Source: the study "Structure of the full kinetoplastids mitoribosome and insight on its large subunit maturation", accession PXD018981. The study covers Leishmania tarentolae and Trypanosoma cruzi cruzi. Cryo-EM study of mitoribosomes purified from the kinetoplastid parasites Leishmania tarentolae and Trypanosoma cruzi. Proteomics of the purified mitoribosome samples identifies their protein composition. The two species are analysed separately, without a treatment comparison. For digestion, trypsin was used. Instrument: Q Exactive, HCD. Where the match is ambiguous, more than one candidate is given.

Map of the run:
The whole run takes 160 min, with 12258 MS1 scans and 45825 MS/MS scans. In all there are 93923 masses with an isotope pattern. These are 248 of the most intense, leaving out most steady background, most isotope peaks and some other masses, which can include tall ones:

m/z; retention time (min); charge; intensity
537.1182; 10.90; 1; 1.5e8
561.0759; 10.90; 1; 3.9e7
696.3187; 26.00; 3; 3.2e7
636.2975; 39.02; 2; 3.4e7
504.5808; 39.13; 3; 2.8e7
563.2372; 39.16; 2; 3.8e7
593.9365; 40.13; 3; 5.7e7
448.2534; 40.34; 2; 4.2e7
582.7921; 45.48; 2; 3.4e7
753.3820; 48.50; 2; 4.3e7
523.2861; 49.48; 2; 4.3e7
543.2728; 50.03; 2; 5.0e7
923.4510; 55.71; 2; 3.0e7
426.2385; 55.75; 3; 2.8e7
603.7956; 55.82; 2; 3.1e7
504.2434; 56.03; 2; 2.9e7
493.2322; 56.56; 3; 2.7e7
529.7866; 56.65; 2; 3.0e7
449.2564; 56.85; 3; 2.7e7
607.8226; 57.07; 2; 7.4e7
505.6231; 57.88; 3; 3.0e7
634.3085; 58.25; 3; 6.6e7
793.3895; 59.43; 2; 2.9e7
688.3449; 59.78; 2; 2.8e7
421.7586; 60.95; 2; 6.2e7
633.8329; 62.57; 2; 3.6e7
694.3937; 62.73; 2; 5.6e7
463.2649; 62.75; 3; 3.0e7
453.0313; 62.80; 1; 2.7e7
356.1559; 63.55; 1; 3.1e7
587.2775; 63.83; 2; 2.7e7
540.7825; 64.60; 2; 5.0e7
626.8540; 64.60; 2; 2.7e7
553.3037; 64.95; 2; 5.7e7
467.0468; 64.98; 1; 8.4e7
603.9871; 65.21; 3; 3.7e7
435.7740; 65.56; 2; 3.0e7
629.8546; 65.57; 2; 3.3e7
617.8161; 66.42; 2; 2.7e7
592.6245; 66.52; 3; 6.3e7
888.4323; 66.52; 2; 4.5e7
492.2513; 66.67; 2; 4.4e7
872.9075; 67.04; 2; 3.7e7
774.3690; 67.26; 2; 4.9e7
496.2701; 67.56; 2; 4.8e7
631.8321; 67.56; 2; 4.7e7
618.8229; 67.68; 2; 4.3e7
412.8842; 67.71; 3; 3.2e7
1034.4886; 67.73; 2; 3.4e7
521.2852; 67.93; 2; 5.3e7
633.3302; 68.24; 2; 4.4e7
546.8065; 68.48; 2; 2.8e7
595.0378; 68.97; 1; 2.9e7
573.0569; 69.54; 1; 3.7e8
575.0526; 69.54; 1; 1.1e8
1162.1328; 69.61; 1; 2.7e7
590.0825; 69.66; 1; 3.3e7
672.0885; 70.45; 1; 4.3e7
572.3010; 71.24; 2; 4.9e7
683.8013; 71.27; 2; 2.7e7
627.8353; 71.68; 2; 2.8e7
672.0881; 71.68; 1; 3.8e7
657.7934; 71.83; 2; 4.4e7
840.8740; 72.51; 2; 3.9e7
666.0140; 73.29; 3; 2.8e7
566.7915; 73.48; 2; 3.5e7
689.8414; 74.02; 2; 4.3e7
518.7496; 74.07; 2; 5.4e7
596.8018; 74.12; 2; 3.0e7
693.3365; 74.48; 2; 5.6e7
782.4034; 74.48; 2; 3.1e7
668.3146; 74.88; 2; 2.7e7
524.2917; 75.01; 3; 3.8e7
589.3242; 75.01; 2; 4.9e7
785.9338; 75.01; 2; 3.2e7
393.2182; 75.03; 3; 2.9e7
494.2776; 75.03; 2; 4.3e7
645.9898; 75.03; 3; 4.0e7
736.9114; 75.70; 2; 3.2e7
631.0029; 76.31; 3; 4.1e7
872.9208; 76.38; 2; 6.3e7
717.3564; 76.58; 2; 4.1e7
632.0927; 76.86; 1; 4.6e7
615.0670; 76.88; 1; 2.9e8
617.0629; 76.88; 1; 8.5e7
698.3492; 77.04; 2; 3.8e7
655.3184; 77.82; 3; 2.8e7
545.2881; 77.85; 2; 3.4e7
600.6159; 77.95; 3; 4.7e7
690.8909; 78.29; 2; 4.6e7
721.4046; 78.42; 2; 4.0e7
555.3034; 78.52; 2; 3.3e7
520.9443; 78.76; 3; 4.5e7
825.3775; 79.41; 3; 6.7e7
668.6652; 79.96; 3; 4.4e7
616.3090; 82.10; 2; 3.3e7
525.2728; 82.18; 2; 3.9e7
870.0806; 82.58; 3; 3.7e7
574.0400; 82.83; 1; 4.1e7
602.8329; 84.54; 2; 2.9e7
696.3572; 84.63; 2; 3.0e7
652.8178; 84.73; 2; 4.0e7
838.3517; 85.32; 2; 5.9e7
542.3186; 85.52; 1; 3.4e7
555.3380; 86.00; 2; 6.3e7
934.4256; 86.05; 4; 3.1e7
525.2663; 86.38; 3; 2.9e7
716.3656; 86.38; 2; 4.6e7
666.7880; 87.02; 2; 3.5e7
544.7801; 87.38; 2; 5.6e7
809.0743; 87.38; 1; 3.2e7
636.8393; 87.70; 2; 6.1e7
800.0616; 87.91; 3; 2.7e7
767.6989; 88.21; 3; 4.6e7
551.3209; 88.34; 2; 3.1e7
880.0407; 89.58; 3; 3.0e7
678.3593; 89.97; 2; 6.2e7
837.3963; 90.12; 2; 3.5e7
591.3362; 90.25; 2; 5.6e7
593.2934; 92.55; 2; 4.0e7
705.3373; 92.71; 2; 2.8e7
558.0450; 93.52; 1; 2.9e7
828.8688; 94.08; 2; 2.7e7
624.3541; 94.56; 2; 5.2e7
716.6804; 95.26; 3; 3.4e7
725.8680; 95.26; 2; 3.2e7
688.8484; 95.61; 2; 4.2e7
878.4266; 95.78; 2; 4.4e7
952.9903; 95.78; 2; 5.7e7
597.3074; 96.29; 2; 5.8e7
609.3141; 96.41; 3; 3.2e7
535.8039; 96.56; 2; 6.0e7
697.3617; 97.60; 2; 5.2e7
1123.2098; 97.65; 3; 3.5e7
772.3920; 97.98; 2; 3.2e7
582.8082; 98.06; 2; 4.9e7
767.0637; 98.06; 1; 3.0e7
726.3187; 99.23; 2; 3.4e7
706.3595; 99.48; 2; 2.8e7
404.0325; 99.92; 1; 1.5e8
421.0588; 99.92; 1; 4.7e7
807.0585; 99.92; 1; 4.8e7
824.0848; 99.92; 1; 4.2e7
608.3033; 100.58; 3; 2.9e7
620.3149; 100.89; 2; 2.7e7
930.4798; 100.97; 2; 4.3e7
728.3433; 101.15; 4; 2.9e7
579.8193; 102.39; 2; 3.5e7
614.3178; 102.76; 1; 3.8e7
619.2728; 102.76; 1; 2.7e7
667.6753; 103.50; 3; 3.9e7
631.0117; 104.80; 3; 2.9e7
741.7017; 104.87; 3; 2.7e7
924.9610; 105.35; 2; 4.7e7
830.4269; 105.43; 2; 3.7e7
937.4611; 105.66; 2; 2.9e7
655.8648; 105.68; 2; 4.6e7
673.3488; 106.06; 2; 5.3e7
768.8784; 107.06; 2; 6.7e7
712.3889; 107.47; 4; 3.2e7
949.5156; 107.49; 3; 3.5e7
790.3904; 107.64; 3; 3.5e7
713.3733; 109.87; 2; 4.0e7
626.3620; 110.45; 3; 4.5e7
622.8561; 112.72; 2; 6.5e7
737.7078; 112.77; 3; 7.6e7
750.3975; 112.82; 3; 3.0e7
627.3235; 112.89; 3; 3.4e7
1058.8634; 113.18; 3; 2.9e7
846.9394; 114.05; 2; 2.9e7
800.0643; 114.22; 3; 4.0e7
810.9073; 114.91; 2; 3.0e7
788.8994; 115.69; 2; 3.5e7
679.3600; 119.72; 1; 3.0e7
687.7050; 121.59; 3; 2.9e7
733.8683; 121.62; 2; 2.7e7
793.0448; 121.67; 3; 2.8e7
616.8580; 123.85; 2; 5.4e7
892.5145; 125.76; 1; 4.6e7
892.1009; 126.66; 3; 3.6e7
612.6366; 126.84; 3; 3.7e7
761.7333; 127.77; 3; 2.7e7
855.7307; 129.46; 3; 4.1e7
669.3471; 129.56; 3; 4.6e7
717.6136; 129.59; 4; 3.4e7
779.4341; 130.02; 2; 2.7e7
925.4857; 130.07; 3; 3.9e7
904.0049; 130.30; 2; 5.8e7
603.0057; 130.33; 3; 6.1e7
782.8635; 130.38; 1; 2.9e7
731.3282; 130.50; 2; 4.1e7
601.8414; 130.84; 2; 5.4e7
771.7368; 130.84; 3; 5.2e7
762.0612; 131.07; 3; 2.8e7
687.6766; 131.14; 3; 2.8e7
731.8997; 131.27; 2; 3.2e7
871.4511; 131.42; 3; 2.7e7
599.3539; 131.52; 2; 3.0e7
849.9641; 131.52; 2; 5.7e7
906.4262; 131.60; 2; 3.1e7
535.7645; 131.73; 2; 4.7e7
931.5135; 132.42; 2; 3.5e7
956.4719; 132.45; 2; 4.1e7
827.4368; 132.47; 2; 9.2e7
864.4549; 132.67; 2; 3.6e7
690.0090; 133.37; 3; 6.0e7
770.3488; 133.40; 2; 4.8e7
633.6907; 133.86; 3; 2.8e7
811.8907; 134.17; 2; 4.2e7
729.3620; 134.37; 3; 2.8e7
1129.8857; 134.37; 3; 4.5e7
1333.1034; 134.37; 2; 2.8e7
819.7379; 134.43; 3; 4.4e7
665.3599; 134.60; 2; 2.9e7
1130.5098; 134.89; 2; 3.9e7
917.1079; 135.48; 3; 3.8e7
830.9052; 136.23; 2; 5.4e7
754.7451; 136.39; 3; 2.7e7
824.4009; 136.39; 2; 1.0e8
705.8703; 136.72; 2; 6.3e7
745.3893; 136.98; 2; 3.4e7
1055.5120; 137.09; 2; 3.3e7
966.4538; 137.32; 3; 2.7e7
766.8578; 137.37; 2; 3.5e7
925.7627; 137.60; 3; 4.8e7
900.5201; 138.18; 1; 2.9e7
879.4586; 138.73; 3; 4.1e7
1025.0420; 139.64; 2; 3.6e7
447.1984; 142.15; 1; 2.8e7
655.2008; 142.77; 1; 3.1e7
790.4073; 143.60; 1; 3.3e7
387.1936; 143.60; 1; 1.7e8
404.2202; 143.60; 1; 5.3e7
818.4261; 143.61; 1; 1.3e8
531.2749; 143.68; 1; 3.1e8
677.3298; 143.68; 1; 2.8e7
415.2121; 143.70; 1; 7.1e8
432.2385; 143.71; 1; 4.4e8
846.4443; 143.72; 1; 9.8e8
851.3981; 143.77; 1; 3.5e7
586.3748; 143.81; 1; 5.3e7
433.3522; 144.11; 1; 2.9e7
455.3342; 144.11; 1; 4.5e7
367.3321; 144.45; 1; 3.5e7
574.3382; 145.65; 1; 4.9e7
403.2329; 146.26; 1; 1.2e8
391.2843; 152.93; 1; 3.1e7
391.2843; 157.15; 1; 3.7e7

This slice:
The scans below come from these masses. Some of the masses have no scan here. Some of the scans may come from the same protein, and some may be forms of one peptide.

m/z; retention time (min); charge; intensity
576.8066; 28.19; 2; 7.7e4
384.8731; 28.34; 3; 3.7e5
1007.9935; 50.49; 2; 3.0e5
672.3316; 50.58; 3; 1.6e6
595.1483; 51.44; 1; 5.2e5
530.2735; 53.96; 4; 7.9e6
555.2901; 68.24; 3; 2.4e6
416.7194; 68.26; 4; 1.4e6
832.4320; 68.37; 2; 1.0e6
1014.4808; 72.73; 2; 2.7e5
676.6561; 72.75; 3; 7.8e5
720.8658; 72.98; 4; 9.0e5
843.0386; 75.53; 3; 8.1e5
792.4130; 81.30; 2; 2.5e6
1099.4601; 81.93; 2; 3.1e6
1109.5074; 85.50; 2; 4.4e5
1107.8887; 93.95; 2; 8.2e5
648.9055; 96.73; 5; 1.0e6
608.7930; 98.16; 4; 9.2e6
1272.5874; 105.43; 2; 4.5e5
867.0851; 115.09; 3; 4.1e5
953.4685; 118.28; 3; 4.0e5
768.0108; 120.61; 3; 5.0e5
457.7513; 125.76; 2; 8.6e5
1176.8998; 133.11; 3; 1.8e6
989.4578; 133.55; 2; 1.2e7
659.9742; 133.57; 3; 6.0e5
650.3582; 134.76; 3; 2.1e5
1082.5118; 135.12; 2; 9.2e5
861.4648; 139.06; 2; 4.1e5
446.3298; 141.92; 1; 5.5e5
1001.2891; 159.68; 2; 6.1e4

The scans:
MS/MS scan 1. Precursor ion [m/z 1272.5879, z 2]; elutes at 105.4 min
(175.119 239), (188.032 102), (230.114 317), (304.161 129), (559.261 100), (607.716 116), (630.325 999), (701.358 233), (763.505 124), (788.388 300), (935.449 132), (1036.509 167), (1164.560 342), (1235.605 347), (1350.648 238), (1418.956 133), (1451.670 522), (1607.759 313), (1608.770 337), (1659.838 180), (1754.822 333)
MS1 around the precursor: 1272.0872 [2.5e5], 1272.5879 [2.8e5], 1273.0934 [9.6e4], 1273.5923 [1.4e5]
Fragment matches:
* 630.325 = y6
* 1451.670 = y15
* 1235.605 = y13
* 1164.560 = y12
* 1608.770 = y17 13C
* 1754.822 = y18
* 230.114 = b2
* 1607.759 = y17
* 788.388 = y8
* 175.119 = y1
* 1350.648 = y14
* 701.358 = y7
* 1036.509 = y10
* 935.449 = y9
* 304.161 = y2
Top candidate: TQTTNNEFGVTDAGATFSAPGTAER as its M+1 isotope
Confidence: 98%
Source protein: Uncharacterized protein (LtaPh_3614700, A0A640KW39)

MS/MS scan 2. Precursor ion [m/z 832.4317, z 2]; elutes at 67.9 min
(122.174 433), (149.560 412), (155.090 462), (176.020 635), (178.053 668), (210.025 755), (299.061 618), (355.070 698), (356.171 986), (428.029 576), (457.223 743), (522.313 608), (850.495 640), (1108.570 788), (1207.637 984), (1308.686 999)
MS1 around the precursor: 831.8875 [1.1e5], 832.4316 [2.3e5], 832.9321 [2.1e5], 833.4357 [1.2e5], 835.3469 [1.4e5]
Fragment matches:
* 1308.686 = y12
* 356.171 = b3
* 1207.637 = y11
* 1108.570 = y10
* 457.223 = b4
* 522.313 = y4
Top candidate: FAHTVEEASVAPHLR
Confidence: 90%
Source protein: Uncharacterized protein (LtaPh_3510000, A0A640KYG1)

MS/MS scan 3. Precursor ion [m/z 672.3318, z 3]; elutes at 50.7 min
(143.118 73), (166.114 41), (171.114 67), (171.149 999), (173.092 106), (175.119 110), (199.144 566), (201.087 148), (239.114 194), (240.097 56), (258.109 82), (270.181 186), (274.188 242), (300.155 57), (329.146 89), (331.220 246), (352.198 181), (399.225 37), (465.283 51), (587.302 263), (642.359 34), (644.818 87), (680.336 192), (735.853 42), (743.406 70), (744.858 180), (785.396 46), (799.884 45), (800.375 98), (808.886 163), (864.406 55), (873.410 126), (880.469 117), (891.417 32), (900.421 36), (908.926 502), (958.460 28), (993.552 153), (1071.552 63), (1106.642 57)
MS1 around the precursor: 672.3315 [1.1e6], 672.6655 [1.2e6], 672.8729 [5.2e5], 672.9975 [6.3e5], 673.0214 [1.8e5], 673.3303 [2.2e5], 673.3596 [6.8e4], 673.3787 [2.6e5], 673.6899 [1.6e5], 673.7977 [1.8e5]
Fragment matches:
* 171.149 = a2
* 199.144 = b2
* 908.926 = y17(2+)
* 587.302 = y11(2+)
* 331.220 = y2
* 680.336 = y13(2+)
* 270.181 = b3
* 744.858 = y14(2+)
* 808.886 = y15(2+)
* 201.087 = internal AE
* 873.410 = y16(2+)
* 175.119 = y1
* 173.092 = internal AT
* 800.375 = y15-NH3(2+)
* 329.146 = internal AEQ
* 644.818 = y12(2+)
* 258.109 = internal EQ
* 143.118 = internal VA-CO
* 171.114 = internal VA
* 300.155 = internal VAE
* 240.097 = internal EQ-H2O
* 864.406 = y16-H2O(2+)
* 785.396 = y7-NH3
* 799.884 = y15-H2O(2+)
* 735.853 = y14-H2O(2+)
* 166.114 = y2(2+)
* 399.225 = b4
* 900.421 = y17-NH3(2+)
* 958.460 = y18(2+)
Top candidate: VVAEQEADSNAVATSPDRR
Confidence: 99%
Source protein: Uncharacterized protein (LtaPh_3614700, A0A640KW39)
Apparently also in the isolation window: THIIHTGPVDVR/2 at m/z 672.87, with b2 239.114, y2 274.188, b3 352.198, b4 465.283, y6 642.359, y7 743.406, y8 880.469, y9 993.552

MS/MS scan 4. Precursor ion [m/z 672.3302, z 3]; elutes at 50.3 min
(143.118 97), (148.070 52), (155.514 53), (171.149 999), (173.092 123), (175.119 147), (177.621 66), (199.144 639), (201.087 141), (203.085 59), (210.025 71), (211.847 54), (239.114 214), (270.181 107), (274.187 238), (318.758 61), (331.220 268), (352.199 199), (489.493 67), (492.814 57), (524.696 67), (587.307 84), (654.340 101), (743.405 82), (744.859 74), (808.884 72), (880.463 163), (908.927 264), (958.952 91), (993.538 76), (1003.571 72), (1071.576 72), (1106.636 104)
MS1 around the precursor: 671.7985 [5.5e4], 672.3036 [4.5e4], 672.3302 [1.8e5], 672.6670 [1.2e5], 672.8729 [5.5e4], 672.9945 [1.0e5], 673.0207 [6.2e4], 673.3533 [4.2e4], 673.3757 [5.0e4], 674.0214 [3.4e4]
Same precursor as scan 3 and at about the same time. The peaks in common include scan 3's b2, b3, y1, y2, y11(2+), y14(2+), y15(2+) and y17(2+).
Fragment matches:
* 171.149 = a2
* 199.144 = b2
* 331.220 = y2
* 908.927 = y17(2+)
* 175.119 = y1
* 201.087 = internal AE
* 173.092 = internal AT
* 270.181 = b3
* 587.307 = y11(2+)
* 744.859 = y14(2+)
* 808.884 = y15(2+)
Top candidate: VVAEQEADSNAVATSPDRR
Confidence: 90%
Source protein: Uncharacterized protein (LtaPh_3614700, A0A640KW39)
Apparently also in the isolation window: THIIHTGPVDVR/2 at m/z 672.87, with b2 239.114, y2 274.187, b3 352.199, y7 743.405, y8 880.463, y10 1106.636

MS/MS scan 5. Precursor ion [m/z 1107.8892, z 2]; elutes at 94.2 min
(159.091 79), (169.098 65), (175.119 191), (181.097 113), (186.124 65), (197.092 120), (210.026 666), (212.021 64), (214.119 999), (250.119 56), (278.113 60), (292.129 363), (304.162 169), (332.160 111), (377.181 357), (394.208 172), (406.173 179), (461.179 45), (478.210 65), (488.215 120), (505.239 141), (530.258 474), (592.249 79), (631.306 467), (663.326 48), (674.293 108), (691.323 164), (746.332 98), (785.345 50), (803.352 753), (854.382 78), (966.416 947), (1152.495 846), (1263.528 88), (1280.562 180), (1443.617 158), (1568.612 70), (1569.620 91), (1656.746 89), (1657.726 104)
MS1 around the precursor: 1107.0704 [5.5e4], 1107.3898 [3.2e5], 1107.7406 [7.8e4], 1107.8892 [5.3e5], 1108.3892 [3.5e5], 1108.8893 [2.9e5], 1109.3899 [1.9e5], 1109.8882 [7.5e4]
Fragment matches: no ion series assigned
Top candidate: unidentified

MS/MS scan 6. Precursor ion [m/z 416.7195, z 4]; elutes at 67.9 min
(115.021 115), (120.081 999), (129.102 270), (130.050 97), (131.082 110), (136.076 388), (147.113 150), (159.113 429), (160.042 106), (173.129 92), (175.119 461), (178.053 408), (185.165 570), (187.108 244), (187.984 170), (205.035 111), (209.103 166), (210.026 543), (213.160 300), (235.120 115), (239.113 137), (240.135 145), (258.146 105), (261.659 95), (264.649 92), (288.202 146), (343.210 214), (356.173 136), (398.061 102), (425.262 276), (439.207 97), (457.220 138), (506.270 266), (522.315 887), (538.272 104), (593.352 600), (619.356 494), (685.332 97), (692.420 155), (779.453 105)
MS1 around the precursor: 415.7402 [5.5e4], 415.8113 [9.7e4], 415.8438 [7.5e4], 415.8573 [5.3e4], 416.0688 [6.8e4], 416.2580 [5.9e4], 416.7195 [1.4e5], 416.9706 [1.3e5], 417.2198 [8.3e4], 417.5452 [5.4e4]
Same neutral mass as scan 2, in a different charge state and at about the same time. The peaks in common include scan 2's b3, b4 and y4.
Fragment matches:
* 120.081 = immonium F
* 522.315 = y4
* 593.352 = y5
* 175.119 = y1
* 159.113 = internal SV-CO
* 425.262 = y3
* 506.270 = y14(3+)
* 187.108 = internal SV
* 209.103 = internal AH
* 692.420 = y6
* 288.202 = y2
* 240.135 = internal ASV-H2O
* 457.220 = b4
* 239.113 = internal HT
* 356.173 = b3
* 235.120 = internal PH
* 779.453 = y7
* 258.146 = internal ASV
* 685.332 = b6
* 439.207 = b4-H2O
* 261.659 = y4(2+)
Top candidate: FAHTVEEASVAPHLR
Confidence: 99%
Source protein: Uncharacterized protein (LtaPh_3510000, A0A640KYG1)

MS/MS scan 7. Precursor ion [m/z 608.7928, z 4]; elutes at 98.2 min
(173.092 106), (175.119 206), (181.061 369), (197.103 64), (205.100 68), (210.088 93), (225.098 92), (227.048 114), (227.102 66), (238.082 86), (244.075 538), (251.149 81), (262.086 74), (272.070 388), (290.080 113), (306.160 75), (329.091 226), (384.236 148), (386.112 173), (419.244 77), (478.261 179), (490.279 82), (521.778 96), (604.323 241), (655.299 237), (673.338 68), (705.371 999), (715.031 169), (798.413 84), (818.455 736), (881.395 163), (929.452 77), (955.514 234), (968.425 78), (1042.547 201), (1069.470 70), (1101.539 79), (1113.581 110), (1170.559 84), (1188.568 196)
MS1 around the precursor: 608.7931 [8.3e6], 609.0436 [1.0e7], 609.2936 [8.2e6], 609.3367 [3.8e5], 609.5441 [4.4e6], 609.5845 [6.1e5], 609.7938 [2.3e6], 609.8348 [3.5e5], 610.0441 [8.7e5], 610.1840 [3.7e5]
Fragment matches: no ion series assigned
Top candidate: not identified

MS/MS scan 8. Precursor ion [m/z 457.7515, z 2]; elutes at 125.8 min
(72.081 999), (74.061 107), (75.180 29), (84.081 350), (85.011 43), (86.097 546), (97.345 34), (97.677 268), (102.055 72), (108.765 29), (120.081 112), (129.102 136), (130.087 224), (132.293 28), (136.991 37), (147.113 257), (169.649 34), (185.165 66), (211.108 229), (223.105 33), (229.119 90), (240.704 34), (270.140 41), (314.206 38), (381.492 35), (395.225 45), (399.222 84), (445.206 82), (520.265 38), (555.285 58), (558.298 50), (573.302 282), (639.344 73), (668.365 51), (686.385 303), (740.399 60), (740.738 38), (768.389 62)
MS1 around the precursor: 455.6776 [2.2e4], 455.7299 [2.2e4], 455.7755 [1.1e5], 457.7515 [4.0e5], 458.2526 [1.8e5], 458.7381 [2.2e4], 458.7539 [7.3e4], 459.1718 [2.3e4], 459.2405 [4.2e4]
Fragment matches:
* 72.081 = immonium V
* 84.081 = immonium K-NH3
* 686.385 = y6
* 147.113 = y1
* 211.108 = b2-H2O
* 130.087 = y1-NH3
* 129.102 = y1-H2O
* 229.119 = b2
* 639.344 = b6
* 102.055 = a1
* 768.389 = b7
* 740.399 = a7
Top candidate: EVKQGPEK
Confidence: 65%
Lower-ranked matches: EVLTSHTK, 10%; something else, 25%
Another sequence also explains some of the peaks.
Source protein: DUF4200 domain-containing protein (C3747_121g66, A0A2V2WCP7, Trypanosoma cruzi), if the peptide is right

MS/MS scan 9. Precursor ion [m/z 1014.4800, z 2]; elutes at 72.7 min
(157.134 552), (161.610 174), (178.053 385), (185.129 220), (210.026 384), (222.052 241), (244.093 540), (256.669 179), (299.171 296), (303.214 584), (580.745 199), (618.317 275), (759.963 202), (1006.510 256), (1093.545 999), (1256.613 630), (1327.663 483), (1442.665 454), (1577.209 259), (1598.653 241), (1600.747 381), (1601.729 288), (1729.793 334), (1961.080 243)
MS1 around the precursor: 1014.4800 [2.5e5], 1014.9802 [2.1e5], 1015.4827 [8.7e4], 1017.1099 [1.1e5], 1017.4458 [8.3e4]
Fragment matches:
* 1093.545 = y10
* 1256.613 = y11
* 303.214 = y2
* 157.134 = a2
* 244.093 = internal NE
* 1327.663 = y12
* 1442.665 = y13
* 1600.747 = y15
* 1729.793 = y16
* 299.171 = b3
* 618.317 = y5
* 1006.510 = y9
* 185.129 = b2
Top candidate: ALNEGTDAYSSSLTEADRK
Confidence: 99%
Source protein: Uncharacterized protein (LtaPh_3614700, A0A640KW39)

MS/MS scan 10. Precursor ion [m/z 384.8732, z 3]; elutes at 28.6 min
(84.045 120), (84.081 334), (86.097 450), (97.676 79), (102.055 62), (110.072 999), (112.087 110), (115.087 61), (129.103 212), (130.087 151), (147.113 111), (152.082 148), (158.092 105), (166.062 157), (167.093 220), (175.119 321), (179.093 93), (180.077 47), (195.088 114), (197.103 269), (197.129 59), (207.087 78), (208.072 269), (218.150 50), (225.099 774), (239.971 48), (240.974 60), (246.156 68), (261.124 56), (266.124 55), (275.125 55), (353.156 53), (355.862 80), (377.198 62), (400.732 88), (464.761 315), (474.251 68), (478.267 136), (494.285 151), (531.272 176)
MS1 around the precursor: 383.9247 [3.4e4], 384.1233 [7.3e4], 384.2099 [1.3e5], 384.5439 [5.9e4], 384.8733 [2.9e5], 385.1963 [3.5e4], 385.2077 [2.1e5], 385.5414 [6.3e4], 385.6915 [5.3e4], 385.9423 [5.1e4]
Fragment matches:
* 110.072 = immonium H
* 225.099 = b2
* 86.097 = immonium L/I
* 175.119 = y1
* 464.761 = y8(2+)
* 197.103 = a2
* 531.272 = y5
* 84.045 = immonium Q-NH3
* 112.087 = immonium R-NH3
* 158.092 = y1-NH3
* 400.732 = y7(2+)
* 355.862 = y9(3+)
* 207.087 = b2-H2O
* 474.251 = y4
* 246.156 = y2
* 377.198 = y3
* 266.124 = internal HQ
* 353.156 = b3
Top candidate: SHQLRGPMAR
Confidence: 99%
Source protein: Uncharacterized protein (LtaPh_3510000, A0A640KYG1)

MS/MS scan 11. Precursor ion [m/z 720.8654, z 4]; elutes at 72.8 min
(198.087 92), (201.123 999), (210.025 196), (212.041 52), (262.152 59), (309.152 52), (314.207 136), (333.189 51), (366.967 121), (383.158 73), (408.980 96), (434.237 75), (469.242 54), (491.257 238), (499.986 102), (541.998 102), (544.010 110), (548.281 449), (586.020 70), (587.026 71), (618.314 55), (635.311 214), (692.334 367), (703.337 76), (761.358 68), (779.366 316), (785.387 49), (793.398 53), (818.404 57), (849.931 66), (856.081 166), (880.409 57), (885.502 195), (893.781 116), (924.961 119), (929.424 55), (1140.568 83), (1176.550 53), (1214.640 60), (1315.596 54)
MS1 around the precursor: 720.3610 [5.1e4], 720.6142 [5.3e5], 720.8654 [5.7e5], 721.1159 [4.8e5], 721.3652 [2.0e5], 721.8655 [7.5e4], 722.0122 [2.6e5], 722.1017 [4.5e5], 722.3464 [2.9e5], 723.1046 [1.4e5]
Fragment matches:
* 201.123 = b2
* 548.281 = y6
* 692.334 = y8
* 779.366 = y9
* 491.257 = y5
* 635.311 = y7
* 856.081 = y27(3+)
* 314.207 = b3
* 924.961 = y19(2+)
* 893.781 = y28(3+)
* 1140.568 = y23(2+)
* 434.237 = y4
* 761.358 = y9-H2O
* 262.152 = y2
* 880.409 = y10
* 309.152 = y7-H2O(2+)
* 333.189 = y3
Top candidate: SLLGSAASSEKPLRTPSTDTTSGSGGTASR as its M+1 isotope
Confidence: 90%
Source protein: Uncharacterized protein (LtaPh_3614700, A0A640KW39)

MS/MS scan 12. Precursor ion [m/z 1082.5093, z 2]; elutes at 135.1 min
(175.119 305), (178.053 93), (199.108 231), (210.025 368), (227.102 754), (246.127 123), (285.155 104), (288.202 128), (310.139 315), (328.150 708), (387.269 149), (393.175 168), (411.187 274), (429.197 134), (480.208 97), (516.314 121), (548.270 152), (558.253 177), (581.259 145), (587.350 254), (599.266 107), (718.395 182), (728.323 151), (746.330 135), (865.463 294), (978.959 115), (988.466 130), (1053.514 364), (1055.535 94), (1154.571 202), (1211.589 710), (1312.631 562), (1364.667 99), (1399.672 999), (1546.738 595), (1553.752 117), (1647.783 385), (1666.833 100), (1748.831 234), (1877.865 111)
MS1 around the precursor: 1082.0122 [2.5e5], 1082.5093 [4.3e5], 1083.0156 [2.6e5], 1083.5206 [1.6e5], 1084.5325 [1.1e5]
Fragment matches:
* 1399.672 = y13
* 227.102 = internal PE
* 1211.589 = y11
* 328.150 = internal TPE
* 1546.738 = y14
* 1312.631 = y12
* 1647.783 = y15
* 1053.514 = y9
* 310.139 = internal TPE-H2O
* 175.119 = y1
* 865.463 = y7
* 587.350 = y5
* 1748.831 = y16
* 199.108 = internal TP
* 1154.571 = y10
* 718.395 = y6
* 393.175 = internal FSTG
* 387.269 = y3
* 746.330 = b7-H2O
* 429.197 = internal TPET
* 288.202 = y2
* 516.314 = y4
* 978.959 = y18-H2O(2+)
* 1877.865 = y17
* 599.266 = b6-H2O
Top candidate: STPETTFSTGTGMFMAEVIR as its M+1 isotope
Confidence: 99%
Source protein: Uncharacterized protein (LtaPh_3614700, A0A640KW39)

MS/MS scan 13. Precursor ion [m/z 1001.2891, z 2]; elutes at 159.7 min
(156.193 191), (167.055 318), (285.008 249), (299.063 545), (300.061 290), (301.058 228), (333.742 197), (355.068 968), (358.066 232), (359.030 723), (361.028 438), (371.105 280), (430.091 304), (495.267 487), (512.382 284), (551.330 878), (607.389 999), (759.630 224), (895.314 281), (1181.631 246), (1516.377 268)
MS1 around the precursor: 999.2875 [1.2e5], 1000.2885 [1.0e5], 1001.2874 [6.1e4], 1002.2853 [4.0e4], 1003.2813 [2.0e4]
Fragment matches: no ion series assigned
Top candidate: unidentified

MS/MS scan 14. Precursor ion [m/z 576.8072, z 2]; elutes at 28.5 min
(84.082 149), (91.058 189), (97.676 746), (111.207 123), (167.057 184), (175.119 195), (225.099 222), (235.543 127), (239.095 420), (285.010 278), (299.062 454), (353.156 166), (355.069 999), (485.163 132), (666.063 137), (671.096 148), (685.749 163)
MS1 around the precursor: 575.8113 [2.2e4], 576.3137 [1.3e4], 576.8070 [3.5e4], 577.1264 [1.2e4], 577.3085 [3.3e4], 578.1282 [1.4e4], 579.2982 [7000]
Same neutral mass as scan 10, in a different charge state and at about the same time. Shared peaks include scan 10's b2, b3 and y1.
Fragment matches:
* 225.099 = b2
* 175.119 = y1
* 353.156 = b3
Top candidate: SHQLRGPMAR
Confidence: 90%
Source protein: Uncharacterized protein (LtaPh_3510000, A0A640KYG1)

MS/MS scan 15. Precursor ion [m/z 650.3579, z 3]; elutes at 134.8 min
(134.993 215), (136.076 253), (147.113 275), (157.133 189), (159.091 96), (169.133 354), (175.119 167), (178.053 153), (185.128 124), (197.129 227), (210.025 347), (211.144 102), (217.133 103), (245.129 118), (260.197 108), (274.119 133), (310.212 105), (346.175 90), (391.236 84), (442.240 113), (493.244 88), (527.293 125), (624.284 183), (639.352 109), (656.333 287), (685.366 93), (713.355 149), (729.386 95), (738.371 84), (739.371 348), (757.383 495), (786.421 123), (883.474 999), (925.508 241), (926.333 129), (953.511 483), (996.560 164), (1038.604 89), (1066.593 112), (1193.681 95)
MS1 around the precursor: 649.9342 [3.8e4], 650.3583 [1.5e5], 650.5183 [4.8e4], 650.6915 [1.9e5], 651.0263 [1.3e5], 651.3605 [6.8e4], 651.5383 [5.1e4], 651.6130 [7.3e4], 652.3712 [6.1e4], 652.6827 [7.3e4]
Fragment matches:
* 883.474 = y7
* 757.383 = b7
* 953.511 = b9
* 169.133 = internal PV-CO
* 739.371 = b7-H2O
* 656.333 = b6
* 147.113 = y1
* 925.508 = a9
* 197.129 = internal PV
* 624.284 = internal PFTFM
* 996.560 = y8
* 527.293 = b5
* 786.421 = y6
* 245.129 = internal PF
* 442.240 = y7(2+)
* 1066.593 = b10
* 639.352 = y5
* 260.197 = y2
* 310.212 = internal PVL
* 217.133 = internal PF-CO
* 211.144 = internal LP
* 729.386 = a7
* 346.175 = internal PFT
* 493.244 = internal PFTF
* 391.236 = y3
Top candidate: AREAVETPVLPFTFMLK
Confidence: 99%
Source protein: Uncharacterized protein (LtaPh_3614700, A0A640KW39)

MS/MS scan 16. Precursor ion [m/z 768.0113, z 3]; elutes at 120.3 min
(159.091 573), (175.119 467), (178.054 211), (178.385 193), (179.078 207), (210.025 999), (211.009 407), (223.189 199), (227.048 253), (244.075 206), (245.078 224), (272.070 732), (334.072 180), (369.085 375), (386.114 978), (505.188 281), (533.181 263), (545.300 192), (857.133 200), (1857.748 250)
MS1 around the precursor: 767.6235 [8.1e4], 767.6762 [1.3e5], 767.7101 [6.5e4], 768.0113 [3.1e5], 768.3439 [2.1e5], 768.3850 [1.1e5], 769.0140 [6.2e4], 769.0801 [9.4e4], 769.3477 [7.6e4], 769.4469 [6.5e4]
Fragment matches: no ion series assigned
Top candidate: not identified

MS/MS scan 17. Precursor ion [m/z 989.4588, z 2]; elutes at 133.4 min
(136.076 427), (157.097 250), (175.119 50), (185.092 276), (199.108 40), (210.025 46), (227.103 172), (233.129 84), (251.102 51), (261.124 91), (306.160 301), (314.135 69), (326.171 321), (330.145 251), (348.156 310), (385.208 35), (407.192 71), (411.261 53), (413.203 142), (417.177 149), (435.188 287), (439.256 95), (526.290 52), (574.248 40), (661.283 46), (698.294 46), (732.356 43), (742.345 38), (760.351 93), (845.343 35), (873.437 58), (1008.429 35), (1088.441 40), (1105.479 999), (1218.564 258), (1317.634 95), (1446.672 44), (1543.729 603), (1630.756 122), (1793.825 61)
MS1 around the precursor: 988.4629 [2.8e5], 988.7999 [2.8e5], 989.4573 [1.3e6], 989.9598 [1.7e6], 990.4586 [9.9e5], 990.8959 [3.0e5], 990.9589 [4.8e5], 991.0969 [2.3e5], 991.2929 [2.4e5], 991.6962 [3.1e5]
Fragment matches:
* 1105.479 = y8
* 1543.729 = y12
* 136.076 = immonium Y
* 326.171 = internal PEV
* 348.156 = b3
* 306.160 = y2
* 435.188 = b4
* 185.092 = b2
* 1218.564 = y9
* 330.145 = b3-H2O
* 157.097 = a2
* 227.103 = internal PE
* 417.177 = b4-H2O
* 413.203 = internal SPEV
* 1630.756 = y13
* 1317.634 = y10
* 439.256 = internal PEVI
* 760.351 = b7
* 261.124 = internal PY
* 233.129 = internal PY-CO
* 407.192 = a4
* 314.135 = internal SPE
* 1793.825 = y14
* 873.437 = b8
* 251.102 = internal YS
* 175.119 = y1
* 698.294 = y5
* 661.283 = b6
* 1446.672 = y11
* 732.356 = a7
* 199.108 = internal PE-CO
* 574.248 = internal PYSPE
* 742.345 = b7-H2O
* 1008.429 = y7
Top candidate: SPYSPEVIPYFYNDMR
Confidence: 99%
Source protein: Uncharacterized protein (LtaPh_3510000, A0A640KYG1)

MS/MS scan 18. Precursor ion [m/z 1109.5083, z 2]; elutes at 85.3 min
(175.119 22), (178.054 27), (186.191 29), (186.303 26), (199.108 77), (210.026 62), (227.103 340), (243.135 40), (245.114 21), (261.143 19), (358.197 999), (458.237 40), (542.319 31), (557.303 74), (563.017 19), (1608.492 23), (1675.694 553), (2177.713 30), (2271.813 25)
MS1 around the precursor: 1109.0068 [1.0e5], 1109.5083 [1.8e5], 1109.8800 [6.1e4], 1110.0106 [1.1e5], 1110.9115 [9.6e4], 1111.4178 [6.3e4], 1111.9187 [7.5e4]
Fragment matches: no ion series assigned
Top candidate: no reliable match

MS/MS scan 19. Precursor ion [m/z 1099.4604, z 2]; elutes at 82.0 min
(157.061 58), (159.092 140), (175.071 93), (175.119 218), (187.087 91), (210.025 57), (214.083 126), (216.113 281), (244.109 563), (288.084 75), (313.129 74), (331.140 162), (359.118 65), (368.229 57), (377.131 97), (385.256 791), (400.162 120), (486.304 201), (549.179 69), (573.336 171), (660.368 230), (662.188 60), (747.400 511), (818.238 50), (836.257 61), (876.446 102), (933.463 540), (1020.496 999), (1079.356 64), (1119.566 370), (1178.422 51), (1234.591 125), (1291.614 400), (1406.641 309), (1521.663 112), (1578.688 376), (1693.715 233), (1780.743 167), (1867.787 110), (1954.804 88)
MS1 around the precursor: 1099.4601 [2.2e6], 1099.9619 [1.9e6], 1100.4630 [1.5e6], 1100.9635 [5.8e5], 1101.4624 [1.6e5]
Fragment matches:
* 1020.496 = y10
* 385.256 = y3
* 244.109 = b2
* 933.463 = y9
* 747.400 = y7
* 1291.614 = y13
* 1578.688 = y16
* 1119.566 = y11
* 1406.641 = y14
* 216.113 = a2
* 1693.715 = y17
* 660.368 = y6
* 175.119 = y1
* 486.304 = y4
* 573.336 = y5
* 1780.743 = y18
* 331.140 = b3
* 159.092 = immonium W
* 1234.591 = y12
* 400.162 = b4-H2O
* 1521.663 = y15
* 1867.787 = y19
* 876.446 = y8
* 377.131 = internal SSSD
* 175.071 = internal SS
* 1954.804 = y20
* 288.084 = internal DGD
* 313.129 = b3-H2O
* 1079.356 = b11
* 157.061 = internal SS-H2O
* 368.229 = y3-NH3
* 1178.422 = b12
Top candidate: GWSSSDGDDGDVSGESSSTPLR
Confidence: 99%
Source protein: Uncharacterized protein (LtaPh_3510000, A0A640KYG1)

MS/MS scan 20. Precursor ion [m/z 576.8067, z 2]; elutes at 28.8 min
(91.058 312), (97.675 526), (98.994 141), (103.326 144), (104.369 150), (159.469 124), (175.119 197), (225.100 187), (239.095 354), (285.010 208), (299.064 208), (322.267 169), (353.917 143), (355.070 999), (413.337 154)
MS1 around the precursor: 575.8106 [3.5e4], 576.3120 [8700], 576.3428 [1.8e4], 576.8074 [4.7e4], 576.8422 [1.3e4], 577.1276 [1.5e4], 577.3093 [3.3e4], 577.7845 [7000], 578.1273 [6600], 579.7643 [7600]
Fragment matches:
* 175.119 = y1
* 225.100 = b2
Top candidate: SHQLRGPMAR
Confidence: 60%
Lower-ranked matches: something else, 40%
Source protein: Uncharacterized protein (LtaPh_3510000, A0A640KYG1), if the peptide is right

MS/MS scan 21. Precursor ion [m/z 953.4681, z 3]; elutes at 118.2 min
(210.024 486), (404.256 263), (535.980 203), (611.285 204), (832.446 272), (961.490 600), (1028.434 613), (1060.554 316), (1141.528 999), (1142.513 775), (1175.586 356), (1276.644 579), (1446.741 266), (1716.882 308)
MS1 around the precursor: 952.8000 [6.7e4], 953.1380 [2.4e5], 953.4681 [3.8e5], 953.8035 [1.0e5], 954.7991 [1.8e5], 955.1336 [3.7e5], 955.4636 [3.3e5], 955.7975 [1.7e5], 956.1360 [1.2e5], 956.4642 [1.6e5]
Fragment matches:
* 1141.528 = b11
* 1028.434 = b10
* 961.490 = y8
* 1276.644 = y11
* 1175.586 = y10
* 1060.554 = y9
* 832.446 = y7
* 1446.741 = y13
* 404.256 = y3
* 611.285 = b6
Top candidate: ASVEHSSQSDIPTAGLTDVEEAVEKTR as its M+2 isotope
Confidence: 90%
Source protein: Uncharacterized protein (LtaPh_3614700, A0A640KW39)

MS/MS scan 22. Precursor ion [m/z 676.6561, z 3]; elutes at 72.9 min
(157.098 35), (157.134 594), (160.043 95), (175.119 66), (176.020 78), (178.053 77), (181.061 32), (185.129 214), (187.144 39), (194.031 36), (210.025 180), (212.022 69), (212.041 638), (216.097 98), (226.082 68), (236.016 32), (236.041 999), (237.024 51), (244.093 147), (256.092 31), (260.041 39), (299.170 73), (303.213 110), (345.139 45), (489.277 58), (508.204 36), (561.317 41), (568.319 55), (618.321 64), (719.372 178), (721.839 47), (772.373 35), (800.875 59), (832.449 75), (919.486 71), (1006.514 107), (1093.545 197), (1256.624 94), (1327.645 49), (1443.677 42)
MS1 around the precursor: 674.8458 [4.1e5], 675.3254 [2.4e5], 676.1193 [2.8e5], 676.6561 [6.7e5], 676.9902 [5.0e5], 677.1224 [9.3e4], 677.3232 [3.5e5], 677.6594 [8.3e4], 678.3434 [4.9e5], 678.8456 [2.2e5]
Same neutral mass as scan 9, at another charge and at about the same time. The peaks in common include scan 9's b2, b3, y2, y5, y9, y10, y11 and y12.
Fragment matches:
* 157.134 = a2
* 185.129 = b2
* 1093.545 = y10
* 719.372 = y6
* 244.093 = internal NE
* 303.213 = y2
* 1006.514 = y9
* 216.097 = internal NE-CO
* 1256.624 = y11
* 832.449 = y7
* 299.170 = b3
* 919.486 = y8
* 226.082 = internal NE-H2O
* 618.321 = y5
* 800.875 = y15(2+)
* 489.277 = y4
* 1327.645 = y12
* 721.839 = y13(2+)
* 345.139 = internal GTDA
* 772.373 = y14(2+)
Top candidate: ALNEGTDAYSSSLTEADRK
Confidence: 99%
Source protein: Uncharacterized protein (LtaPh_3614700, A0A640KW39)

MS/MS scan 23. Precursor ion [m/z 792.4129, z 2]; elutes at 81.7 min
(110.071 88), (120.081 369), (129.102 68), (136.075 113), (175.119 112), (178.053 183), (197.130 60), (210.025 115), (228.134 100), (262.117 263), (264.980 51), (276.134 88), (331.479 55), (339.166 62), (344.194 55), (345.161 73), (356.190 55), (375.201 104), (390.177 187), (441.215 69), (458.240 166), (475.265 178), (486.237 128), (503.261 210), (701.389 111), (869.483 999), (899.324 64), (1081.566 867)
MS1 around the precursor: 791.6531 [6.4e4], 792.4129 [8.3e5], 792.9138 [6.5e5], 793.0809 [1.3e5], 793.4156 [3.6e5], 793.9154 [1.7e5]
Fragment matches:
* 869.483 = y8
* 1081.566 = y10
* 120.081 = immonium F
* 262.117 = internal FN
* 503.261 = b5
* 390.177 = b4
* 475.265 = a5
* 486.237 = b5-NH3
* 175.119 = y1
* 701.389 = y6
* 375.201 = y3
* 228.134 = internal NL
* 276.134 = b3
Top candidate: GAFNLPDPAPTKAER
Confidence: 99%
Source protein: Uncharacterized protein (LtaPh_3510000, A0A640KYG1)

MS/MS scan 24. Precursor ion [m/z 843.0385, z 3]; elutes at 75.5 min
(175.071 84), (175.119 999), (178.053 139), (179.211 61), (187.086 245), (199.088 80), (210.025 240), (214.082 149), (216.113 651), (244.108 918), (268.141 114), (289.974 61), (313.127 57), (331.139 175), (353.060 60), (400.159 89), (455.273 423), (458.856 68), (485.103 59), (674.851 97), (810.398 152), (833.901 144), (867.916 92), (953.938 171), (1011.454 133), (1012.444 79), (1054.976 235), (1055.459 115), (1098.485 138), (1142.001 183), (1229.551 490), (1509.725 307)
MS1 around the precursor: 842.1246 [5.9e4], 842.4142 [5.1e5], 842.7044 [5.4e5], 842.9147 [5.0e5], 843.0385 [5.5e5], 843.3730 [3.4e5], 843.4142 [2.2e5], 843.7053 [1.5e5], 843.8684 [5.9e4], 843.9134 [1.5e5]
Fragment matches:
* 175.119 = y1
* 244.108 = b2
* 216.113 = a2
* 1054.976 = y21(2+)
* 1142.001 = y23(2+)
* 331.139 = b3
* 953.938 = y19(2+)
* 810.398 = y16(2+)
* 1098.485 = y22(2+)
* 1011.454 = y20(2+)
* 674.851 = y13(2+)
* 867.916 = y17(2+)
* 400.159 = b4-H2O
* 175.071 = internal SS
* 313.127 = b3-H2O
Top candidate: GWSSSDGDDGDVSGESSSTPLRATR as its M+1 isotope
Confidence: 90%
Source protein: Uncharacterized protein (LtaPh_3510000, A0A640KYG1)

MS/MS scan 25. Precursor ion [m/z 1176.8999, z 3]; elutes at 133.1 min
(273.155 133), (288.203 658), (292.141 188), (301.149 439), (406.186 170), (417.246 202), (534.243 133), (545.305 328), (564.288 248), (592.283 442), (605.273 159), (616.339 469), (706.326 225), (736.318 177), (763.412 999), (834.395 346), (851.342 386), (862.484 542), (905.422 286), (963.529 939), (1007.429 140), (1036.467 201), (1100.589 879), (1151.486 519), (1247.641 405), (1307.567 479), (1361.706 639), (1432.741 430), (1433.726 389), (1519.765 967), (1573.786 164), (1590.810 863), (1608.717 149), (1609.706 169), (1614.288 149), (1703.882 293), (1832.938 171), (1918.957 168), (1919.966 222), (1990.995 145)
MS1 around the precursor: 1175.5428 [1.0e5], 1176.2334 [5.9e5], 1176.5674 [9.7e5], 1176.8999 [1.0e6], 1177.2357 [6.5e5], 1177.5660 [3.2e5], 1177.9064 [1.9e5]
Fragment matches: no ion series assigned
Top candidate: no reliable match

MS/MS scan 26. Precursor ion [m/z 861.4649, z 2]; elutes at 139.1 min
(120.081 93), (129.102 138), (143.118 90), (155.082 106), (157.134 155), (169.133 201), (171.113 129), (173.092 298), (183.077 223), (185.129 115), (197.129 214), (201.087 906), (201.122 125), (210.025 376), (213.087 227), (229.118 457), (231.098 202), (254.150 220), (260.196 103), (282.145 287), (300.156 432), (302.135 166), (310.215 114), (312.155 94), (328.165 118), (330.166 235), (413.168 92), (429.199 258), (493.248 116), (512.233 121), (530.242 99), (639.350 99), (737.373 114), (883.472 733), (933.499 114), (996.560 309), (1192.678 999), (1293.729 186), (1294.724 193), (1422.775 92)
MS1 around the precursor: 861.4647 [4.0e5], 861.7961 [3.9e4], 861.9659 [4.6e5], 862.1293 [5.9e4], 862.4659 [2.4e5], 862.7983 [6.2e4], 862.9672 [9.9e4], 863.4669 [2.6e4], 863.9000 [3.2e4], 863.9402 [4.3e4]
Relative to scan 15, the neutral mass is about 227.14 Da lighter. Shared peaks include that scan's y2, y5, y7 and y8. Moved by the same mass: scan 15's b5 to 300.156 (b3 here), b6 to 429.199 (b4 here), b7 to 530.242 (b5 here).
Fragment matches:
* 1192.678 = y10
* 201.087 = b2
* 883.472 = y7
* 229.118 = internal VE
* 300.156 = b3
* 996.560 = y8
* 173.092 = a2
* 282.145 = b3-H2O
* 429.199 = b4
* 330.166 = internal VET
* 213.087 = internal ET-H2O
* 183.077 = b2-H2O
* 197.129 = internal PV
* 231.098 = internal ET
* 169.133 = internal PV-CO
* 1294.724 = y11 13C
* 1293.729 = y11
* 129.102 = y1-H2O
* 171.113 = internal AV
* 201.122 = internal VE-CO
* 512.233 = b5-H2O
* 493.248 = internal PFTF
* 737.373 = internal PFTFML
* 310.215 = internal PVL
* 260.196 = y2
* 530.242 = b5
* 639.350 = y5
* 312.155 = internal VET-H2O
* 120.081 = immonium F
* 1422.775 = y12
* 143.118 = internal AV-CO
Top candidate: EAVETPVLPFTFMLK
Confidence: 99%
Source protein: Uncharacterized protein (LtaPh_3614700, A0A640KW39)

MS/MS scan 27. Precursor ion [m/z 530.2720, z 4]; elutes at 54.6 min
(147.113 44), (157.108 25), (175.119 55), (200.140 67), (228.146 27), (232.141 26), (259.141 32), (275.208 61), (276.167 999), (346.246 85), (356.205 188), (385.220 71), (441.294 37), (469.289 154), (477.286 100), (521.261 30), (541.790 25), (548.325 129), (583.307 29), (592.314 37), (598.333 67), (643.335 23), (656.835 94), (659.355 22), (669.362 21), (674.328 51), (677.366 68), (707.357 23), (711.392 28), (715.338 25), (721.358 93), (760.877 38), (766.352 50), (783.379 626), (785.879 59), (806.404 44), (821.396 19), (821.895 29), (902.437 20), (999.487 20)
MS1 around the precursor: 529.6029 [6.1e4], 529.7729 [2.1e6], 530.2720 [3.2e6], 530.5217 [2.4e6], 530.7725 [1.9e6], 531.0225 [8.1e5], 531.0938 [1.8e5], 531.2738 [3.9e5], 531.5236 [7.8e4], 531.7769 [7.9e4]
Fragment matches: no ion series assigned
Top candidate: no reliable match

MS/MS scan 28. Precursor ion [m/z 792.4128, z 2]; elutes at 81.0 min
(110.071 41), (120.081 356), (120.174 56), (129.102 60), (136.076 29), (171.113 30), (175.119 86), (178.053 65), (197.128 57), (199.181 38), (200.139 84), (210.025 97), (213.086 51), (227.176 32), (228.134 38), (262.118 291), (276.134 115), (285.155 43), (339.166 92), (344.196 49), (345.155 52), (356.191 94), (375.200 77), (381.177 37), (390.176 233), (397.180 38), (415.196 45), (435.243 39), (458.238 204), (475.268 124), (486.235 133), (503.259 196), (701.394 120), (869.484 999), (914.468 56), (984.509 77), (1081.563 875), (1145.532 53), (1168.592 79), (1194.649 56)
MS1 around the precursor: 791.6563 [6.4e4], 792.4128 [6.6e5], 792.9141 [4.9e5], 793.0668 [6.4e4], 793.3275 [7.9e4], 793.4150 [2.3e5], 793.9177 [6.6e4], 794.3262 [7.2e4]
Same precursor as scan 23. Shared peaks include that scan's b3, b4, b5, y1, y3, y6, y8 and y10.
Fragment matches:
* 869.484 = y8
* 1081.563 = y10
* 120.081 = immonium F
* 262.118 = internal FN
* 390.176 = b4
* 503.259 = b5
* 486.235 = b5-NH3
* 475.268 = a5
* 701.394 = y6
* 276.134 = b3
* 175.119 = y1
* 200.139 = internal KA
* 984.509 = y9
* 375.200 = y3
* 1194.649 = y11
* 213.086 = internal PD
* 435.243 = y8(2+)
* 228.134 = internal NL
* 381.177 = internal PDPA
Top candidate: GAFNLPDPAPTKAER
Confidence: 99%
Source protein: Uncharacterized protein (LtaPh_3510000, A0A640KYG1)

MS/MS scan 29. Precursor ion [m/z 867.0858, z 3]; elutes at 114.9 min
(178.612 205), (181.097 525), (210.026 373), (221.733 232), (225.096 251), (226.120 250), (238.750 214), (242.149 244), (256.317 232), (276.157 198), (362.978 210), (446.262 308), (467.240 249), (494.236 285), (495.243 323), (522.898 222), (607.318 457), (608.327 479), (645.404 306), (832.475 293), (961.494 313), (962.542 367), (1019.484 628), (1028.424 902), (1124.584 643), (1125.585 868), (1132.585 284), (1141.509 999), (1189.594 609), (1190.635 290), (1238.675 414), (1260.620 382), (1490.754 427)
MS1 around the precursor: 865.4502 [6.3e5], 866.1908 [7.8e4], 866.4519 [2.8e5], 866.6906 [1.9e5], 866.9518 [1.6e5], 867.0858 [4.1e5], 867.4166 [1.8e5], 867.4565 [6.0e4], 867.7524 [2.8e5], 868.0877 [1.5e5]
Fragment matches:
* 1141.509 = b11
* 1028.424 = b10
* 1019.484 = y9
* 1189.594 = y11
* 1260.620 = y12
* 446.262 = y4
* 1132.585 = y10
* 242.149 = internal AGL
* 276.157 = y2
Top candidate: ASVEHSSQSDIPTAGLTDVEEAVEK
Confidence: 90%
Source protein: Uncharacterized protein (LtaPh_3614700, A0A640KW39)

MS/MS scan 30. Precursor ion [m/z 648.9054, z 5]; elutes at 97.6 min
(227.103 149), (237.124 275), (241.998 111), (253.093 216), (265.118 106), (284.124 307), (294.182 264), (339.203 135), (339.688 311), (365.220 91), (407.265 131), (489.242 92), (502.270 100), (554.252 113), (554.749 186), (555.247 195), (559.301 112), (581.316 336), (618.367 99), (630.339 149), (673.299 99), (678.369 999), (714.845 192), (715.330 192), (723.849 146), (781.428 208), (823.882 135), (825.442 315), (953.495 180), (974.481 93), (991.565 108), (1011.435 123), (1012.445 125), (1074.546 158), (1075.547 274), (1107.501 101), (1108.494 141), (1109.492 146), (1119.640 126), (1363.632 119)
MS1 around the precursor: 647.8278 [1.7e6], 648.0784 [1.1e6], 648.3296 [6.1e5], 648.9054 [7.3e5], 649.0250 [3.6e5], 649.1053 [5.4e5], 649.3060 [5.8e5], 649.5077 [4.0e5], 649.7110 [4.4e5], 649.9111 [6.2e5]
Fragment matches: no ion series assigned
Top candidate: none found

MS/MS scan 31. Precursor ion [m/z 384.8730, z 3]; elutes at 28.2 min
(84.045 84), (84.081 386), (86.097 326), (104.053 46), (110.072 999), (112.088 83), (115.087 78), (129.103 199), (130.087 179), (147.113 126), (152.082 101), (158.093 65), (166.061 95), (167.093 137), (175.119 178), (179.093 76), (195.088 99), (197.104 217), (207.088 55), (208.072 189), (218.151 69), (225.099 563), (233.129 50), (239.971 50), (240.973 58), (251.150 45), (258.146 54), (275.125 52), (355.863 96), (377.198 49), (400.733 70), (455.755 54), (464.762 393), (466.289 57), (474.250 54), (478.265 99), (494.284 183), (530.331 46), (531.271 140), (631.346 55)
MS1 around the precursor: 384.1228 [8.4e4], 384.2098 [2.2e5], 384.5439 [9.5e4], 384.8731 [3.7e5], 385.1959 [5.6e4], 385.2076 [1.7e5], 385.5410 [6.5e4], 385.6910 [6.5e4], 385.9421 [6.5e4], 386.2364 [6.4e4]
The same precursor as scan 10 and at about the same time. The peaks in common include scan 10's b2, y1, y3, y4, y5, y7(2+), y8(2+) and y9(3+).
Fragment matches:
* 110.072 = immonium H
* 225.099 = b2
* 464.762 = y8(2+)
* 86.097 = immonium L/I
* 197.104 = a2
* 175.119 = y1
* 531.271 = y5
* 355.863 = y9(3+)
* 84.045 = immonium Q-NH3
* 112.088 = immonium R-NH3
* 400.733 = y7(2+)
* 158.093 = y1-NH3
* 207.088 = b2-H2O
* 474.250 = y4
* 377.198 = y3
* 104.053 = immonium M
Top candidate: SHQLRGPMAR
Confidence: 99%
Source protein: Uncharacterized protein (LtaPh_3510000, A0A640KYG1)

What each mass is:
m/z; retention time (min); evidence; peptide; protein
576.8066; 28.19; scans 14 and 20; SHQLRGPMAR; Uncharacterized protein (A0A640KYG1)
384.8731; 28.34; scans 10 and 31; SHQLRGPMAR; Uncharacterized protein (A0A640KYG1)
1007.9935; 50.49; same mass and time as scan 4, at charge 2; VVAEQEADSNAVATSPDRR; Uncharacterized protein (A0A640KW39)
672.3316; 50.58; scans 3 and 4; VVAEQEADSNAVATSPDRR; Uncharacterized protein (A0A640KW39)
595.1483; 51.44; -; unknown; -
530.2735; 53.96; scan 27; unknown; -
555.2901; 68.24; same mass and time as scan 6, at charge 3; FAHTVEEASVAPHLR; Uncharacterized protein (A0A640KYG1)
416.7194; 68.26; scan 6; FAHTVEEASVAPHLR; Uncharacterized protein (A0A640KYG1)
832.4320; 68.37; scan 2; FAHTVEEASVAPHLR; Uncharacterized protein (A0A640KYG1)
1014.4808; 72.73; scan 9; ALNEGTDAYSSSLTEADRK; Uncharacterized protein (A0A640KW39)
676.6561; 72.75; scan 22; ALNEGTDAYSSSLTEADRK; Uncharacterized protein (A0A640KW39)
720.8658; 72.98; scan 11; SLLGSAASSEKPLRTPSTDTTSGSGGTASR as its M+1 isotope; Uncharacterized protein (A0A640KW39)
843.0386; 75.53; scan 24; GWSSSDGDDGDVSGESSSTPLRATR as its M+1 isotope; Uncharacterized protein (A0A640KYG1)
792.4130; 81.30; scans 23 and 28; GAFNLPDPAPTKAER; Uncharacterized protein (A0A640KYG1)
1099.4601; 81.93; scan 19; GWSSSDGDDGDVSGESSSTPLR; Uncharacterized protein (A0A640KYG1)
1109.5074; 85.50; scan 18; unknown; -
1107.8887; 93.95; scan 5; unknown; -
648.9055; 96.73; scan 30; unknown; -
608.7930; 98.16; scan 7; unknown; -
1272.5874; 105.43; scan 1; TQTTNNEFGVTDAGATFSAPGTAER as its M+1 isotope; Uncharacterized protein (A0A640KW39)
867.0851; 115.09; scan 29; ASVEHSSQSDIPTAGLTDVEEAVEK; Uncharacterized protein (A0A640KW39)
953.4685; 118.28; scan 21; ASVEHSSQSDIPTAGLTDVEEAVEKTR as its M+2 isotope; Uncharacterized protein (A0A640KW39)
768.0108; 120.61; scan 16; unknown; -
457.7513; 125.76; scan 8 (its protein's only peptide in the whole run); EVKQGPEK (uncertain); DUF4200 domain-containing protein (A0A2V2WCP7), if the peptide is right (rests on one peptide)
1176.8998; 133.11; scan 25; unknown; -
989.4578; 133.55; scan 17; SPYSPEVIPYFYNDMR; Uncharacterized protein (A0A640KYG1)
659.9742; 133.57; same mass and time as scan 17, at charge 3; SPYSPEVIPYFYNDMR; Uncharacterized protein (A0A640KYG1)
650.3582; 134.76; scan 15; AREAVETPVLPFTFMLK; Uncharacterized protein (A0A640KW39)
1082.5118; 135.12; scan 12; STPETTFSTGTGMFMAEVIR as its M+1 isotope; Uncharacterized protein (A0A640KW39)
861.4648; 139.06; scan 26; EAVETPVLPFTFMLK; Uncharacterized protein (A0A640KW39)
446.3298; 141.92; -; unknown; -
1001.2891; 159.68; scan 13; unknown; -

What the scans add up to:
- Scans 1, 3, 4, 9, 11, 12, 15, 21, 22, 26 and 29: 9 peptides of Uncharacterized protein (LtaPh_3614700, A0A640KW39). These scans cover residues 45-74, 127-172, 181-205, 411-449 and 457-473 of its 489 residues.
- Scans 2, 6, 10, 14, 17, 19, 23, 24, 28 and 31: 6 peptides of Uncharacterized protein (LtaPh_3510000, A0A640KYG1). These scans cover residues 471-510, 523-548 and 555-569 of its 587 residues. Scan 20 may belong here too.